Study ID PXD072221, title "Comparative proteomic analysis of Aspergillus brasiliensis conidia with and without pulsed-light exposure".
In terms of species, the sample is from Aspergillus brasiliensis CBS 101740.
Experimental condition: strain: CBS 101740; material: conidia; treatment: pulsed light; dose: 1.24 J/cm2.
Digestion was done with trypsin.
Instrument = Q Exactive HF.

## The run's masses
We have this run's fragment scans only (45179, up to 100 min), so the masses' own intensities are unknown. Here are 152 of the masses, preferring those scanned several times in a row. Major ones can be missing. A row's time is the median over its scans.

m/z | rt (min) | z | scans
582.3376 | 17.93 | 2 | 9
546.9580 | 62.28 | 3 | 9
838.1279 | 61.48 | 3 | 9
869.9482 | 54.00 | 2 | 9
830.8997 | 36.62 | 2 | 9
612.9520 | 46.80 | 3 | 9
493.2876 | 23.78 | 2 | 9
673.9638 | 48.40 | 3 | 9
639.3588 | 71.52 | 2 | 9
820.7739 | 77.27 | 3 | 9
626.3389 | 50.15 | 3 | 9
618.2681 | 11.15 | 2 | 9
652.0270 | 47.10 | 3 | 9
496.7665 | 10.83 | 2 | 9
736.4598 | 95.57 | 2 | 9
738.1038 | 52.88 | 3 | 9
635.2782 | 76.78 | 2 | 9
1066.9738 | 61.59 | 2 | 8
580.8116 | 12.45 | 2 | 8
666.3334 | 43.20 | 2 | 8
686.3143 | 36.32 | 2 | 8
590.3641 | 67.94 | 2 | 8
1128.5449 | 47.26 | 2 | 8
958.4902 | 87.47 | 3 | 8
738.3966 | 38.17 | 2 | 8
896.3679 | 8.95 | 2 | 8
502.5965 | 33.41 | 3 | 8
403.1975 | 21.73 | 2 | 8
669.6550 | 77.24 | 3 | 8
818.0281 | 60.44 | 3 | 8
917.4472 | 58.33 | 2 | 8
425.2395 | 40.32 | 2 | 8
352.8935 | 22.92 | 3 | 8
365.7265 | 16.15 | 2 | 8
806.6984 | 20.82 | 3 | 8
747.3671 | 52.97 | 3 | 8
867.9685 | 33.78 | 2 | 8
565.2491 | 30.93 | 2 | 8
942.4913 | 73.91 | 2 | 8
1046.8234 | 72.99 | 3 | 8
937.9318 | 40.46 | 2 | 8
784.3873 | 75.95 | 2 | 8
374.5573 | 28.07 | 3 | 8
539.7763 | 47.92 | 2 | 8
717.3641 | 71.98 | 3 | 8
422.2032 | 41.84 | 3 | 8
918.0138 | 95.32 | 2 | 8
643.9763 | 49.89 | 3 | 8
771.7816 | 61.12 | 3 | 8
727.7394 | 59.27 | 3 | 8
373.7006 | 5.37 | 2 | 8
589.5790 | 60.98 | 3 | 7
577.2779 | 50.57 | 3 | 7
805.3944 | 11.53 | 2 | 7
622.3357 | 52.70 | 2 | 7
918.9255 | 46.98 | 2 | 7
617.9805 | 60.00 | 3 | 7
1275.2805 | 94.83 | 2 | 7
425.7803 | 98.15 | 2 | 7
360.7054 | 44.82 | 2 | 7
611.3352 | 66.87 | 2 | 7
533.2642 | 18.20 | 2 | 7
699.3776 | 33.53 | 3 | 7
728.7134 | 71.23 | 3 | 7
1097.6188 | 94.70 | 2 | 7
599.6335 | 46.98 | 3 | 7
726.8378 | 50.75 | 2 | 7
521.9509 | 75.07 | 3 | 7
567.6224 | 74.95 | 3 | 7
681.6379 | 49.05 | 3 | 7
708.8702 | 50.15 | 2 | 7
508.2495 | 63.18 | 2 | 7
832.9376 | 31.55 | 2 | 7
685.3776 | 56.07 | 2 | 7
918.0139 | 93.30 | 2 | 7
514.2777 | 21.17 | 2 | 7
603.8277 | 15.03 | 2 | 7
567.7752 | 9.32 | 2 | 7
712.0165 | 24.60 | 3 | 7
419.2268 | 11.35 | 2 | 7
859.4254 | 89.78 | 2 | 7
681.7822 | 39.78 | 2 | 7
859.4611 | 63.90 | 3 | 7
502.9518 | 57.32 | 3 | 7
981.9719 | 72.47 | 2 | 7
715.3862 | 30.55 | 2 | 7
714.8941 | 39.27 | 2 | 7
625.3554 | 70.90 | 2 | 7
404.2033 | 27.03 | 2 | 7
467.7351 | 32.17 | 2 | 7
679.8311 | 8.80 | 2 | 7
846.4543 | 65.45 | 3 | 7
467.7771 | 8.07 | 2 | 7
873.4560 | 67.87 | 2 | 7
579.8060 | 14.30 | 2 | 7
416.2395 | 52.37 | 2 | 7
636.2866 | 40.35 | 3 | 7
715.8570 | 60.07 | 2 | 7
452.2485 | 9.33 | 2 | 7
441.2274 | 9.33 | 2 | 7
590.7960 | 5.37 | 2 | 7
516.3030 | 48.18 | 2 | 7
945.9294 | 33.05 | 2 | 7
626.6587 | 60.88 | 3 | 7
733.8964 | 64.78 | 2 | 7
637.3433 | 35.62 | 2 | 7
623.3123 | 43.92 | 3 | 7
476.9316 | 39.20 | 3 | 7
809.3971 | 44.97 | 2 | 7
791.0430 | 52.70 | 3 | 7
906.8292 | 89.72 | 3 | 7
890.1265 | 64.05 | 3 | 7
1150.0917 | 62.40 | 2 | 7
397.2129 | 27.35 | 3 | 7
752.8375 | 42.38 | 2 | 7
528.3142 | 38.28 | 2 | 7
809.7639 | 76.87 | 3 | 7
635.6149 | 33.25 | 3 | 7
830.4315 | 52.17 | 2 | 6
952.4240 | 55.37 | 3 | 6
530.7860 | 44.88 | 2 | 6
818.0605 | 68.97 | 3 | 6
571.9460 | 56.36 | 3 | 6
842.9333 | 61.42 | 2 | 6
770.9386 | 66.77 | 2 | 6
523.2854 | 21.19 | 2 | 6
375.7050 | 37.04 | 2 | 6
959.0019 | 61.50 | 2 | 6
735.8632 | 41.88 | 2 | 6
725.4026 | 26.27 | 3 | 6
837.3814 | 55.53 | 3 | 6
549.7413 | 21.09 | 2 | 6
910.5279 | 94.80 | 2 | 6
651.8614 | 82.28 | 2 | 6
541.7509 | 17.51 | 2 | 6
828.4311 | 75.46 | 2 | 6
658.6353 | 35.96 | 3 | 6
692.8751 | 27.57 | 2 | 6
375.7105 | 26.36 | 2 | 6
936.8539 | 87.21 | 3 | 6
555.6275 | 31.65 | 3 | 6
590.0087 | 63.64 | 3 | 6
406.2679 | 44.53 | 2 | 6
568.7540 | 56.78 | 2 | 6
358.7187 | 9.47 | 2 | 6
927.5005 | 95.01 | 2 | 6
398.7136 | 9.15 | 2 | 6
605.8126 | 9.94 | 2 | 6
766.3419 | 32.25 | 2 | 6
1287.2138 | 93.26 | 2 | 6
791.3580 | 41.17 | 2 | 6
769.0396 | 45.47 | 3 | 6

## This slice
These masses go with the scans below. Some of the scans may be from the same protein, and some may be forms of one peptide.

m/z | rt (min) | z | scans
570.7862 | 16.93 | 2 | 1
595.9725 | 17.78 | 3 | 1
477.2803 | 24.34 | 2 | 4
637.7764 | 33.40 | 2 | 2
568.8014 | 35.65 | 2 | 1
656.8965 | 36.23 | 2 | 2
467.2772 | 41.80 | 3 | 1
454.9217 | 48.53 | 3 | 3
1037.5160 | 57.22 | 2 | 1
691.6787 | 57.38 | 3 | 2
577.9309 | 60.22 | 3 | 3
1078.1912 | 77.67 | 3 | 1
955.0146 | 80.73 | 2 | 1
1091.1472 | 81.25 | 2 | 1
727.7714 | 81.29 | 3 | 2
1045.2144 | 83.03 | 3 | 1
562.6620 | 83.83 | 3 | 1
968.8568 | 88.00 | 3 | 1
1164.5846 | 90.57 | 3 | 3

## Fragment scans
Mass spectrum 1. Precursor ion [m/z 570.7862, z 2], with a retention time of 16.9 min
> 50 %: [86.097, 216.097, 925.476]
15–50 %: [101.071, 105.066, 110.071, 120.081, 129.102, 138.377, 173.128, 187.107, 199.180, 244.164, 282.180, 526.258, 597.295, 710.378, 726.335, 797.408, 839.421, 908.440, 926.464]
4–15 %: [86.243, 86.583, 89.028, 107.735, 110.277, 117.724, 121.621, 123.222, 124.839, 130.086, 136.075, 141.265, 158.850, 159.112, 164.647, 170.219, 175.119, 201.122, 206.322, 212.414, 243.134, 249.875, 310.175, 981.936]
Peak labels: [(175.12, "y1+ +R"), (526.26, "y4+ +STY"), (597.30, "y5+ +A"), (710.38, "y6+ +L"), (797.41, "y7+ +S"), (925.48, "y8+ +Q"), (216.10, "b2+ +SQ"), (908.44, "y8-NH3+"), (86.10, "imm. L/I"), (101.07, "imm. Q"), (136.08, "imm. Y")]
Call: SQQSLASTYR
Confidence: confident
From: Aminotransferase class I/classII large domain-containing protein (ASPBRDRAFT_122243, A0A1L9UNE0)

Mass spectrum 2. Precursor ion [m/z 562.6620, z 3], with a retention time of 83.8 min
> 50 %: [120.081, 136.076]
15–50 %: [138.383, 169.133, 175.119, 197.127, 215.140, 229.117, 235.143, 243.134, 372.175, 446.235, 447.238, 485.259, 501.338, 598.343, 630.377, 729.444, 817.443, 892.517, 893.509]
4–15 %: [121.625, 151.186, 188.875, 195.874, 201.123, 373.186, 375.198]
Peak labels: [(501.34, "y4+"), (630.38, "y5+ +E"), (729.44, "y6+ +V"), (892.52, "y7+ +Y"), (243.13, "b2+ +IE"), (372.18, "b3+ +E"), (485.26, "b4+ +L"), (598.34, "b5+ +L"), (215.14, "a2+"), (169.13, "int. PV-CO"), (197.13, "int. PV"), (201.12, "int. VE-CO"), (229.12, "int. VE"), (136.08, "imm. Y")]
Call: IEELLPVYVELLQK
Confidence: confident
From: 5-methyltetrahydropteroyltriglutamate--homocysteine S-methyltransferase (ASPBRDRAFT_31046, A0A1L9UI03)

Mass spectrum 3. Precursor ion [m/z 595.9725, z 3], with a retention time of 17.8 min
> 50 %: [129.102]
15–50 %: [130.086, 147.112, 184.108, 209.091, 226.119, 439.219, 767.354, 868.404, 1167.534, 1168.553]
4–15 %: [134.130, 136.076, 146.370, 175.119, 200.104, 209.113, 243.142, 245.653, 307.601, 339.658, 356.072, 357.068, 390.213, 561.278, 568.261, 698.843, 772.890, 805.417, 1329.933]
Peak labels: [(147.11, "y1+ +K"), (439.22, "y3+ +YE"), (568.26, "y4+ +E"), (767.35, "y6+ +AQ"), (868.40, "y7+ +T"), (1167.53, "y10+ +GEI"), (698.84, "y12++ +TK"), (243.14, "b2+ +NK"), (390.21, "b3+ +F"), (805.42, "b7+"), (129.10, "y1-H2O+"), (130.09, "y1-NH3+"), (339.66, "y5-H2O++"), (226.12, "b2-NH3+"), (200.10, "int. AQ"), (136.08, "imm. Y")]
Call: NKFTKGEITAQEYEK
Confidence: confident
From: 5-methyltetrahydropteroyltriglutamate--homocysteine S-methyltransferase (ASPBRDRAFT_31046, A0A1L9UI03)

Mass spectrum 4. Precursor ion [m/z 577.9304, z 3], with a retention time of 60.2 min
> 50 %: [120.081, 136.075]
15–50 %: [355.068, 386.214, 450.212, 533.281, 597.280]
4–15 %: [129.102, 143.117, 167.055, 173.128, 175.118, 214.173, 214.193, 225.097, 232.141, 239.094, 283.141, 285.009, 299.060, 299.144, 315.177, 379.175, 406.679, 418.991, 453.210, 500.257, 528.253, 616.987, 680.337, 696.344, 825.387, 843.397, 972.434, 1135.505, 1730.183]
Peak labels: [(175.12, "y1+ +R"), (232.14, "y2+ +G"), (379.18, "y3+ +M[Oxidation]"), (450.21, "y4+ +A"), (597.28, "y5+ +F"), (299.14, "y5++"), (528.25, "b4+"), (843.40, "b7+ +SLD"), (972.43, "b8+ +E"), (1135.51, "b9+ +Y"), (315.18, "y3-CH4SO+"), (386.21, "y4-CH4SO+"), (533.28, "y5-CH4SO+"), (696.34, "y6-CH4SO+"), (825.39, "b7-H2O+"), (500.26, "a4+"), (225.10, "int. HS"), (453.21, "int. HSLD"), (120.08, "imm. F"), (136.08, "imm. Y")]
Call: YNLHSLDEYFAM[Oxidation]GR
Confidence: confident
From: 5-methyltetrahydropteroyltriglutamate--homocysteine S-methyltransferase (ASPBRDRAFT_31046, A0A1L9UI03)

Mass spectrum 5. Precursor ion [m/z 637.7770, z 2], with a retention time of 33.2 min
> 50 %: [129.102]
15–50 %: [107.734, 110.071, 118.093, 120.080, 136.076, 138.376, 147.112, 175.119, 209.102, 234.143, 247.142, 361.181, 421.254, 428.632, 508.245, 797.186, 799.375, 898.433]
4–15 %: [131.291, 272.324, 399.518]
Peak labels: [(175.12, "y1+ +R"), (361.18, "y3+ +GE"), (508.25, "y4+ +F"), (799.38, "y6+ +QY"), (898.43, "y7+ +V"), (120.08, "imm. F"), (136.08, "imm. Y")]
Call: NDM[Oxidation]VQYFGER
Confidence: confident
From: 5-methyltetrahydropteroyltriglutamate--homocysteine S-methyltransferase (ASPBRDRAFT_31046, A0A1L9UI03)

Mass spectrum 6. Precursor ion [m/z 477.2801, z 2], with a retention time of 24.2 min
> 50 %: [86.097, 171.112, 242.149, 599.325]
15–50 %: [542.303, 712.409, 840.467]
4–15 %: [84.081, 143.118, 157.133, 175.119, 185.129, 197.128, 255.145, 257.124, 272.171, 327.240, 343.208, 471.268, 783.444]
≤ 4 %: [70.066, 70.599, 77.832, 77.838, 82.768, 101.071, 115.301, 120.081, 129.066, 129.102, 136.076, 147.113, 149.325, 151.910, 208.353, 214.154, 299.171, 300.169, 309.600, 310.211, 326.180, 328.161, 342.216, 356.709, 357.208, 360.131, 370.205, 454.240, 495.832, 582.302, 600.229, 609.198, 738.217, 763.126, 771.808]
Peak labels: [(175.12, "y1+ +R"), (272.17, "y2+ +P"), (343.21, "y3+ +A"), (471.27, "y4+ +Q"), (542.30, "y5+ +A"), (599.33, "y6+ +G"), (300.17, "y6++"), (712.41, "y7+ +L"), (356.71, "y7++"), (783.44, "y8+ +A"), (840.47, "y9+ +G"), (171.11, "b2+ +LG"), (242.15, "b3+ +A"), (255.15, "y2-NH3+"), (326.18, "y3-NH3+"), (454.24, "y4-NH3+"), (582.30, "y6-NH3+"), (143.12, "a2+"), (214.15, "a3+"), (129.07, "int. GA"), (157.13, "int. AL-CO"), (185.13, "int. AL"), (257.12, "int. GAQ"), (299.17, "int. GALG"), (328.16, "int. GAQA"), (370.21, "int. LGAQ"), (70.07, "imm. P"), (86.10, "imm. L/I"), (101.07, "imm. Q")]
Call: LGALGAQAPR
Confidence: confident
From: 5-methyltetrahydropteroyltriglutamate--homocysteine S-methyltransferase (ASPBRDRAFT_31046, A0A1L9UI03)

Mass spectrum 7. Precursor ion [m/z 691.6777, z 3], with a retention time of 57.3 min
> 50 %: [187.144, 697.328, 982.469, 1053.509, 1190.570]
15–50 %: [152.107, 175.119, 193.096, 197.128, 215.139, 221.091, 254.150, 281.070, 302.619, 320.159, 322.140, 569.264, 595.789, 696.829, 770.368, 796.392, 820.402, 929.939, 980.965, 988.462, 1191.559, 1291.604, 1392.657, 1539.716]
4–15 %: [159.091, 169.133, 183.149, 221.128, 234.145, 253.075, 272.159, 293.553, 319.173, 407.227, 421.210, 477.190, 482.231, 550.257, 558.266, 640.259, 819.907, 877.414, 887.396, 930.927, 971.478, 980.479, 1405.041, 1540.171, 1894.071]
Peak labels: [(175.12, "y1+ +R"), (319.17, "y3+ +GS"), (482.23, "y4+ +Y"), (569.26, "y5+ +S"), (697.33, "y6+ +Q"), (796.39, "y7+ +V"), (982.47, "y8+ +W"), (1053.51, "y9+ +A"), (1190.57, "y10+ +H"), (595.79, "y10++"), (1291.60, "y11+ +T"), (1392.66, "y12+ +T"), (696.83, "y12++"), (1539.72, "y13+ +F"), (770.37, "y13++"), (819.91, "y14++ +V"), (929.94, "y16++ +GY"), (980.48, "y17++ +T"), (215.14, "b2+ +LT"), (272.16, "b3+ +G"), (971.48, "y17-H2O++"), (197.13, "b2-H2O+"), (254.15, "b3-H2O+"), (187.14, "a2+"), (193.10, "int. GY-CO"), (221.09, "int. GY"), (320.16, "int. GYV"), (322.14, "int. TGY"), (421.21, "int. TGYV"), (159.09, "imm. W"), (820.40, "y14++ isotope")]
Call: LTGYVFTTHAWVQSYGSR
Confidence: confident
From: 5-methyltetrahydropteroyltriglutamate--homocysteine S-methyltransferase (ASPBRDRAFT_31046, A0A1L9UI03)

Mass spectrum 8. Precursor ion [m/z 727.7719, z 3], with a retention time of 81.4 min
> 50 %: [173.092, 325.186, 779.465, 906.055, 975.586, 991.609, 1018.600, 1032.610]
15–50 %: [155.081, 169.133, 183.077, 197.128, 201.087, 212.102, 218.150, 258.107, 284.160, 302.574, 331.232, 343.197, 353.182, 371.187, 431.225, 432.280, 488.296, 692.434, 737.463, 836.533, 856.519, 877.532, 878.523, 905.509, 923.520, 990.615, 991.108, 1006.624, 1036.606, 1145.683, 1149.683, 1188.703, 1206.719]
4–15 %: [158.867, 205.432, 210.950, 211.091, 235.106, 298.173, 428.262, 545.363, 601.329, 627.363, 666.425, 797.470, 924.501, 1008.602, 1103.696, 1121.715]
Peak labels: [(218.15, "y2+ +AK"), (331.23, "y3+ +L"), (432.28, "y4+ +T"), (545.36, "y5+ +L"), (692.43, "y6+ +F"), (779.47, "y7+ +S"), (878.52, "y8+ +V"), (975.59, "y9+ +P"), (488.30, "y9++"), (1032.61, "y10+ +G"), (1145.68, "y11+ +L"), (856.52, "y16++"), (906.06, "y17++ +V"), (991.11, "y19++ +GI"), (201.09, "b2+ +EA"), (258.11, "b3+ +G"), (371.19, "b4+ +I"), (923.52, "b9+"), (1036.61, "b10+ +I"), (1149.68, "b11+ +L"), (1206.72, "b12+ +G"), (183.08, "b2-H2O+"), (353.18, "b4-H2O+"), (905.51, "b9-H2O+"), (1018.60, "b10-H2O+"), (1188.70, "b12-H2O+"), (173.09, "a2+"), (343.20, "a4+"), (155.08, "int. GP"), (169.13, "int. PV-CO"), (197.13, "int. PV"), (235.11, "int. SF"), (284.16, "int. PVS"), (431.23, "int. PVSF"), (991.61, "y19++ isotope")]
Call: EAGIVTRPVILGPVSFLTLAK
Confidence: confident
From: 5-methyltetrahydropteroyltriglutamate--homocysteine S-methyltransferase (ASPBRDRAFT_31046, A0A1L9UI03)

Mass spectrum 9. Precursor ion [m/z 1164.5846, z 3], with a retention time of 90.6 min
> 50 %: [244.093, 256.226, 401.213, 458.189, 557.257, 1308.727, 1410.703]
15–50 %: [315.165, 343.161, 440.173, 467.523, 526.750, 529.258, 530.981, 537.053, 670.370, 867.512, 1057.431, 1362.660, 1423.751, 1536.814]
Peak labels: [(401.21, "y3+ +PER"), (1308.73, "y11+"), (1423.75, "y12+ +D"), (244.09, "b3+ +DAG"), (343.16, "b4+ +V"), (458.19, "b5+ +D"), (557.26, "b6+ +V"), (1410.70, "b25++"), (440.17, "b5-H2O+"), (315.17, "a4+"), (529.26, "a6+")]
Call: DAGVDVIPSNDFAFYDQVLDHIQLFGVIPER as its M+2 isotope
Confidence: fairly confident
From: 5-methyltetrahydropteroyltriglutamate--homocysteine S-methyltransferase (ASPBRDRAFT_31046, A0A1L9UI03)

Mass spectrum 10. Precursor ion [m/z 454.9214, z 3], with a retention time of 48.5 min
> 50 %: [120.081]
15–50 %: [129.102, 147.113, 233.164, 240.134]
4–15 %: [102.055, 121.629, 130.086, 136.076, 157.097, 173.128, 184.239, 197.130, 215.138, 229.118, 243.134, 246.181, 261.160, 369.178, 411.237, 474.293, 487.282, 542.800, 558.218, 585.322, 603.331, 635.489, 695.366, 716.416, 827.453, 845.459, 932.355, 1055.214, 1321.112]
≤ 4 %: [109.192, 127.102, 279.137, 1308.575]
Peak labels: [(147.11, "y1+ +K"), (246.18, "y2+ +V"), (173.13, "y3++ +V"), (474.29, "y4+ +E"), (603.33, "y5+ +E"), (716.42, "y6+ +I"), (845.46, "y7+ +E"), (487.28, "y8++ +K"), (261.16, "b2+ +FI"), (129.10, "y1-H2O+"), (130.09, "y1-NH3+"), (585.32, "y5-H2O+"), (827.45, "y7-H2O+"), (542.80, "y9-H2O++"), (233.16, "a2+"), (215.14, "int. IE-CO"), (229.12, "int. EV"), (243.13, "int. IE"), (102.06, "imm. E"), (120.08, "imm. F")]
Call: FIEKEIEEVVK
Confidence: confident
From: 5-methyltetrahydropteroyltriglutamate--homocysteine S-methyltransferase (ASPBRDRAFT_31046, A0A1L9UI03)

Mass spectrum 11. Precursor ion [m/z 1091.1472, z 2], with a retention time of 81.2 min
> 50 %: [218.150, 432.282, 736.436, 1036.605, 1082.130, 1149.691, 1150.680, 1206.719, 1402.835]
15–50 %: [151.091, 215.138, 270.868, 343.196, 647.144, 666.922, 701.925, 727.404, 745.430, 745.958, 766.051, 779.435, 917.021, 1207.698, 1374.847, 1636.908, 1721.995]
The same neutral mass as scan 8, in a different charge state and at about the same time. Shared peaks include that scan's b10+, b11+, b12+, y2+ and y4+.
Peak labels: [(218.15, "y2+ +AK"), (432.28, "y4+ +TL"), (727.40, "b7+"), (1036.61, "b10+ +PVI"), (1149.69, "b11+ +L"), (1206.72, "b12+ +G"), (1402.84, "b14+ +PV"), (701.93, "b14++"), (745.43, "b15++ +S"), (736.44, "b15-H2O++"), (917.02, "b18-H2O++"), (1374.85, "a14+"), (1082.13, "precursor-H2O++"), (215.14, "int. LT")]
Call: EAGIVTRPVILGPVSFLTLAK
Confidence: fairly confident
From: 5-methyltetrahydropteroyltriglutamate--homocysteine S-methyltransferase (ASPBRDRAFT_31046, A0A1L9UI03)

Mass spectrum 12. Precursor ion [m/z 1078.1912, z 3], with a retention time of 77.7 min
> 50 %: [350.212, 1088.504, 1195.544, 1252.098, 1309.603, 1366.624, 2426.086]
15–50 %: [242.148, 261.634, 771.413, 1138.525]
Peak labels: [(1088.50, "y18++"), (1195.54, "y20++ +DV"), (1252.10, "y21++ +L"), (1309.60, "y22++ +D"), (242.15, "b2+ +IQ")]
Call: IQEELDLDVLVHGEPERNDMVQYFGER as its M+2 isotope
Confidence: tentative
From: 5-methyltetrahydropteroyltriglutamate--homocysteine S-methyltransferase (ASPBRDRAFT_31046, A0A1L9UI03), if the peptide is right

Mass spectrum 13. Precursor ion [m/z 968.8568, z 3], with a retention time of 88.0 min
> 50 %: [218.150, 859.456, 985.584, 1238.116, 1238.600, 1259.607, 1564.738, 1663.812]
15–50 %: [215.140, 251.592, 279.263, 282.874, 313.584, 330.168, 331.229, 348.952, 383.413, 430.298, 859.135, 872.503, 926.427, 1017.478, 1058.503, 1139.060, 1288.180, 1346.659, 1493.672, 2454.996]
Peak labels: [(218.15, "y2+ +AK"), (331.23, "y3+ +I"), (430.30, "y4+ +V"), (872.50, "y8+"), (985.58, "y9+ +L"), (1288.18, "y22++"), (859.14, "y22+++"), (215.14, "b2+ +TL"), (330.17, "b3+ +D"), (1259.61, "b10+"), (1346.66, "b11+ +S"), (1564.74, "b13+ +FA"), (1663.81, "b14+ +V"), (1139.06, "b19++"), (1238.12, "b21++ +VV")]
Call: TLDPEVRDWFSFAVQKLDEVVVIAK
Confidence: confident
From: 5-methyltetrahydropteroyltriglutamate--homocysteine S-methyltransferase (ASPBRDRAFT_31046, A0A1L9UI03)

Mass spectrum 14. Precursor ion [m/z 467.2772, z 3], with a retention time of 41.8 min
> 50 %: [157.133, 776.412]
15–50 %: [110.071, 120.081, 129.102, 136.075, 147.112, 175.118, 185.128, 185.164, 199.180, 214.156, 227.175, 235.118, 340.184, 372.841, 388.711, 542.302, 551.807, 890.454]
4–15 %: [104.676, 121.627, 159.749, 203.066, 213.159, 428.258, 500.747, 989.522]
Peak labels: [(175.12, "y1+ +R"), (428.26, "y4+ +PVG"), (542.30, "y5+ +N"), (340.18, "y6++ +H"), (776.41, "y7+ +P"), (388.71, "y7++"), (890.45, "y8+ +N"), (989.52, "y9+ +V"), (551.81, "y10++ +L"), (185.13, "b2+ +AL"), (157.13, "a2+"), (185.16, "int. LV-CO"), (199.18, "int. LL-CO"), (213.16, "int. LV"), (227.18, "int. LL"), (235.12, "int. PH"), (110.07, "imm. H")]
Call: ALLLVNPHNPVGR
Confidence: confident
From: Aminotransferase class I/classII large domain-containing protein (ASPBRDRAFT_122243, A0A1L9UNE0)

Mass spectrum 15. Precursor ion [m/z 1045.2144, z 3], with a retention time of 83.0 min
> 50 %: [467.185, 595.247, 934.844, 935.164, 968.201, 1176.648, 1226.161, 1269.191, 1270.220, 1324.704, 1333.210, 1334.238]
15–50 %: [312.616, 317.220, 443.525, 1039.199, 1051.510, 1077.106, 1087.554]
Peak labels: [(317.22, "y3+ +GIK"), (1269.19, "y24++"), (1333.21, "y25++ +Q"), (467.19, "b4+"), (595.25, "b5+ +Q"), (1324.70, "y25-NH3++")]
Call: DDVHQSVQAQQLALALRDEVVDLEAAGIK as its M+2 isotope
Confidence: tentative
From: 5-methyltetrahydropteroyltriglutamate--homocysteine S-methyltransferase (ASPBRDRAFT_31046, A0A1L9UI03), if the peptide is right

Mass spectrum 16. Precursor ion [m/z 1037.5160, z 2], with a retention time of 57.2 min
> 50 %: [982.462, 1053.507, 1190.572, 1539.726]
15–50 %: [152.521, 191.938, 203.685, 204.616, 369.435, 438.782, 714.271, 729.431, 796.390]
Peak labels: [(796.39, "y7+"), (982.46, "y8+ +W"), (1053.51, "y9+ +A"), (1190.57, "y10+ +H"), (1539.73, "y13+ +FTT")]
Call: LTGYVFTTHAWVQSYGSR as its M+1 isotope
Confidence: fairly confident
From: 5-methyltetrahydropteroyltriglutamate--homocysteine S-methyltransferase (ASPBRDRAFT_31046, A0A1L9UI03)

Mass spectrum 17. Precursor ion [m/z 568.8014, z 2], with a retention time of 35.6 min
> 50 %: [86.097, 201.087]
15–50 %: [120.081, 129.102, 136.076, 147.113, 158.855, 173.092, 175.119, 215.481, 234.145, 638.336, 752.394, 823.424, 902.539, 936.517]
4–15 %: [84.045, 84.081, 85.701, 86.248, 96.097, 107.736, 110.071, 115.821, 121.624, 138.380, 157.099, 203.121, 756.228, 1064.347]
Peak labels: [(147.11, "y1+ +K"), (752.39, "y6+"), (823.42, "y7+ +A"), (936.52, "y8+ +I"), (201.09, "b2+ +AE"), (129.10, "y1-H2O+"), (173.09, "a2+"), (84.05, "imm. E-H2O"), (84.08, "imm. K-NH3"), (86.10, "imm. L/I"), (136.08, "imm. Y")]
Call: AEIANYINTK
Confidence: fairly confident
From: Aminotransferase class I/classII large domain-containing protein (ASPBRDRAFT_122243, A0A1L9UNE0)

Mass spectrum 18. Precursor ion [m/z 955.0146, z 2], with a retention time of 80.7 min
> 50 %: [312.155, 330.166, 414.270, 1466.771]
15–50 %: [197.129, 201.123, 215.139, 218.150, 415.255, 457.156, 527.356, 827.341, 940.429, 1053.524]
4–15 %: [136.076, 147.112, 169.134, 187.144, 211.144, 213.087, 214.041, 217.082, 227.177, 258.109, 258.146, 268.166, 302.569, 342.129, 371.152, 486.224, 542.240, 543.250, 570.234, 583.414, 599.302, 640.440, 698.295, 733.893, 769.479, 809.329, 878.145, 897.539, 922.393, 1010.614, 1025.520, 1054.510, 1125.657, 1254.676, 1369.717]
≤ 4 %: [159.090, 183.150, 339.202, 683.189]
Peak labels: [(147.11, "y1+ +K"), (218.15, "y2+ +A"), (414.27, "y4+ +PV"), (527.36, "y5+ +L"), (640.44, "y6+ +I"), (769.48, "y7+ +E"), (897.54, "y8+ +Q"), (1010.61, "y9+ +L"), (1125.66, "y10+ +D"), (1254.68, "y11+ +E"), (1369.72, "y12+ +D"), (1466.77, "y13+ +P"), (733.89, "y13++"), (215.14, "b2+ +LT"), (330.17, "b3+ +D"), (201.12, "y2-NH3+"), (197.13, "b2-H2O+"), (312.16, "b3-H2O+"), (187.14, "a2+"), (183.15, "int. IP-CO"), (211.14, "int. IP"), (213.09, "int. PD"), (217.08, "int. TD"), (227.18, "int. IL"), (258.11, "int. QE"), (268.17, "int. PVA"), (342.13, "int. PDE"), (457.16, "int. PDED"), (698.30, "int. PDEDLQ")]
Call: LTDIPDEDLQEILPVAK
Confidence: confident
From: Adenosine 5'-monophosphoramidase HNT1 (ASPBRDRAFT_496018, A0A1L9UNM0)

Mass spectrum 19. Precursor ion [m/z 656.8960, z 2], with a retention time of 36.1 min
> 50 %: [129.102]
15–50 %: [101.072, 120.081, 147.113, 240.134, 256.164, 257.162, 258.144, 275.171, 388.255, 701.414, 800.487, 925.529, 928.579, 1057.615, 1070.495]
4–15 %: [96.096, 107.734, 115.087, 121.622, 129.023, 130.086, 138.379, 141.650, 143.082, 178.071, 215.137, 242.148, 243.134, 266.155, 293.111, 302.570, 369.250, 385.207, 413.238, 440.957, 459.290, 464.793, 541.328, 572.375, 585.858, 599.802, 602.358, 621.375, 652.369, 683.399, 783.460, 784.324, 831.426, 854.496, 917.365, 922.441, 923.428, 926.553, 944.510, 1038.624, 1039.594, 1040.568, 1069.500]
Peak labels: [(147.11, "y1+ +K"), (275.17, "y2+ +Q"), (388.26, "y3+ +I"), (459.29, "y4+ +A"), (572.38, "y5+ +L"), (701.41, "y6+ +E"), (800.49, "y7+ +V"), (928.58, "y8+ +K"), (464.79, "y8++"), (1057.62, "y9+ +E"), (585.86, "y10++ +I"), (621.38, "y11++ +A"), (143.08, "b2+ +AA"), (256.16, "b3+ +I"), (385.21, "b4+ +E"), (854.50, "b8+"), (925.53, "b9+ +A"), (1038.62, "b10+ +I"), (129.10, "y1-H2O+"), (130.09, "y1-NH3+"), (257.16, "y2-H2O+"), (258.14, "y2-NH3+"), (683.40, "y6-H2O+"), (783.46, "y7-NH3+"), (115.09, "a2+"), (215.14, "int. IE-CO"), (242.15, "int. IQ"), (243.13, "int. IE"), (413.24, "int. VELA"), (101.07, "imm. Q")]
Call: AAIEKVELAIQK
Confidence: confident
From: 5-methyltetrahydropteroyltriglutamate--homocysteine S-methyltransferase (ASPBRDRAFT_31046, A0A1L9UI03)

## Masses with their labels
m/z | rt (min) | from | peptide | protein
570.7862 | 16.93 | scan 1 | SQQSLASTYR | Aminotransferase class I/classII large domain-containing protein (A0A1L9UNE0)
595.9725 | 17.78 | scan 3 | NKFTKGEITAQEYEK | 5-methyltetrahydropteroyltriglutamate--homocysteine S-methyltransferase (A0A1L9UI03)
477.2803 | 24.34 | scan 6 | LGALGAQAPR | 5-methyltetrahydropteroyltriglutamate--homocysteine S-methyltransferase (A0A1L9UI03)
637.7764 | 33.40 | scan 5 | NDM[Oxidation]VQYFGER | 5-methyltetrahydropteroyltriglutamate--homocysteine S-methyltransferase (A0A1L9UI03)
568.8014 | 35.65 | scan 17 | AEIANYINTK | Aminotransferase class I/classII large domain-containing protein (A0A1L9UNE0)
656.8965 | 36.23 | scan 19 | AAIEKVELAIQK | 5-methyltetrahydropteroyltriglutamate--homocysteine S-methyltransferase (A0A1L9UI03)
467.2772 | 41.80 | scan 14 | ALLLVNPHNPVGR | Aminotransferase class I/classII large domain-containing protein (A0A1L9UNE0)
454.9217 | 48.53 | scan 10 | FIEKEIEEVVK | 5-methyltetrahydropteroyltriglutamate--homocysteine S-methyltransferase (A0A1L9UI03)
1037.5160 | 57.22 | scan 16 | LTGYVFTTHAWVQSYGSR as its M+1 isotope | 5-methyltetrahydropteroyltriglutamate--homocysteine S-methyltransferase (A0A1L9UI03)
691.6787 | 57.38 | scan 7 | LTGYVFTTHAWVQSYGSR | 5-methyltetrahydropteroyltriglutamate--homocysteine S-methyltransferase (A0A1L9UI03)
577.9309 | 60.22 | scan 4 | YNLHSLDEYFAM[Oxidation]GR | 5-methyltetrahydropteroyltriglutamate--homocysteine S-methyltransferase (A0A1L9UI03)
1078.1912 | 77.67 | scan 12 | IQEELDLDVLVHGEPERNDMVQYFGER as its M+2 isotope (uncertain) | 5-methyltetrahydropteroyltriglutamate--homocysteine S-methyltransferase (A0A1L9UI03), if the peptide is right
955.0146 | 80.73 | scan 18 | LTDIPDEDLQEILPVAK | Adenosine 5'-monophosphoramidase HNT1 (A0A1L9UNM0)
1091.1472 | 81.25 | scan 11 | EAGIVTRPVILGPVSFLTLAK | 5-methyltetrahydropteroyltriglutamate--homocysteine S-methyltransferase (A0A1L9UI03)
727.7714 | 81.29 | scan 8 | EAGIVTRPVILGPVSFLTLAK | 5-methyltetrahydropteroyltriglutamate--homocysteine S-methyltransferase (A0A1L9UI03)
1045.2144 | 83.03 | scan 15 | DDVHQSVQAQQLALALRDEVVDLEAAGIK as its M+2 isotope (uncertain) | 5-methyltetrahydropteroyltriglutamate--homocysteine S-methyltransferase (A0A1L9UI03), if the peptide is right
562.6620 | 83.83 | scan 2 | IEELLPVYVELLQK | 5-methyltetrahydropteroyltriglutamate--homocysteine S-methyltransferase (A0A1L9UI03)
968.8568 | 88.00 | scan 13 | TLDPEVRDWFSFAVQKLDEVVVIAK | 5-methyltetrahydropteroyltriglutamate--homocysteine S-methyltransferase (A0A1L9UI03)
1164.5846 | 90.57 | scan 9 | DAGVDVIPSNDFAFYDQVLDHIQLFGVIPER as its M+2 isotope | 5-methyltetrahydropteroyltriglutamate--homocysteine S-methyltransferase (A0A1L9UI03)

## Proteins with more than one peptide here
- Scans 1, 14 and 17: 3 peptides of Aminotransferase class I/classII large domain-containing protein (ASPBRDRAFT_122243, A0A1L9UNE0). These scans cover residues 47-56, 180-192 and 316-325 of its 412 residues.
- Scans 2, 3, 4, 5, 6, 7, 8, 9, 10, 11, 13, 16 and 19: 11 peptides of 5-methyltetrahydropteroyltriglutamate--homocysteine S-methyltransferase (ASPBRDRAFT_31046, A0A1L9UI03). These scans cover residues 52-82, 86-99, 157-177, 190-203, 238-247, 314-325, 351-375, 462-487 and 505-532 of its 774 residues. Scans 12 and 15 may belong here too.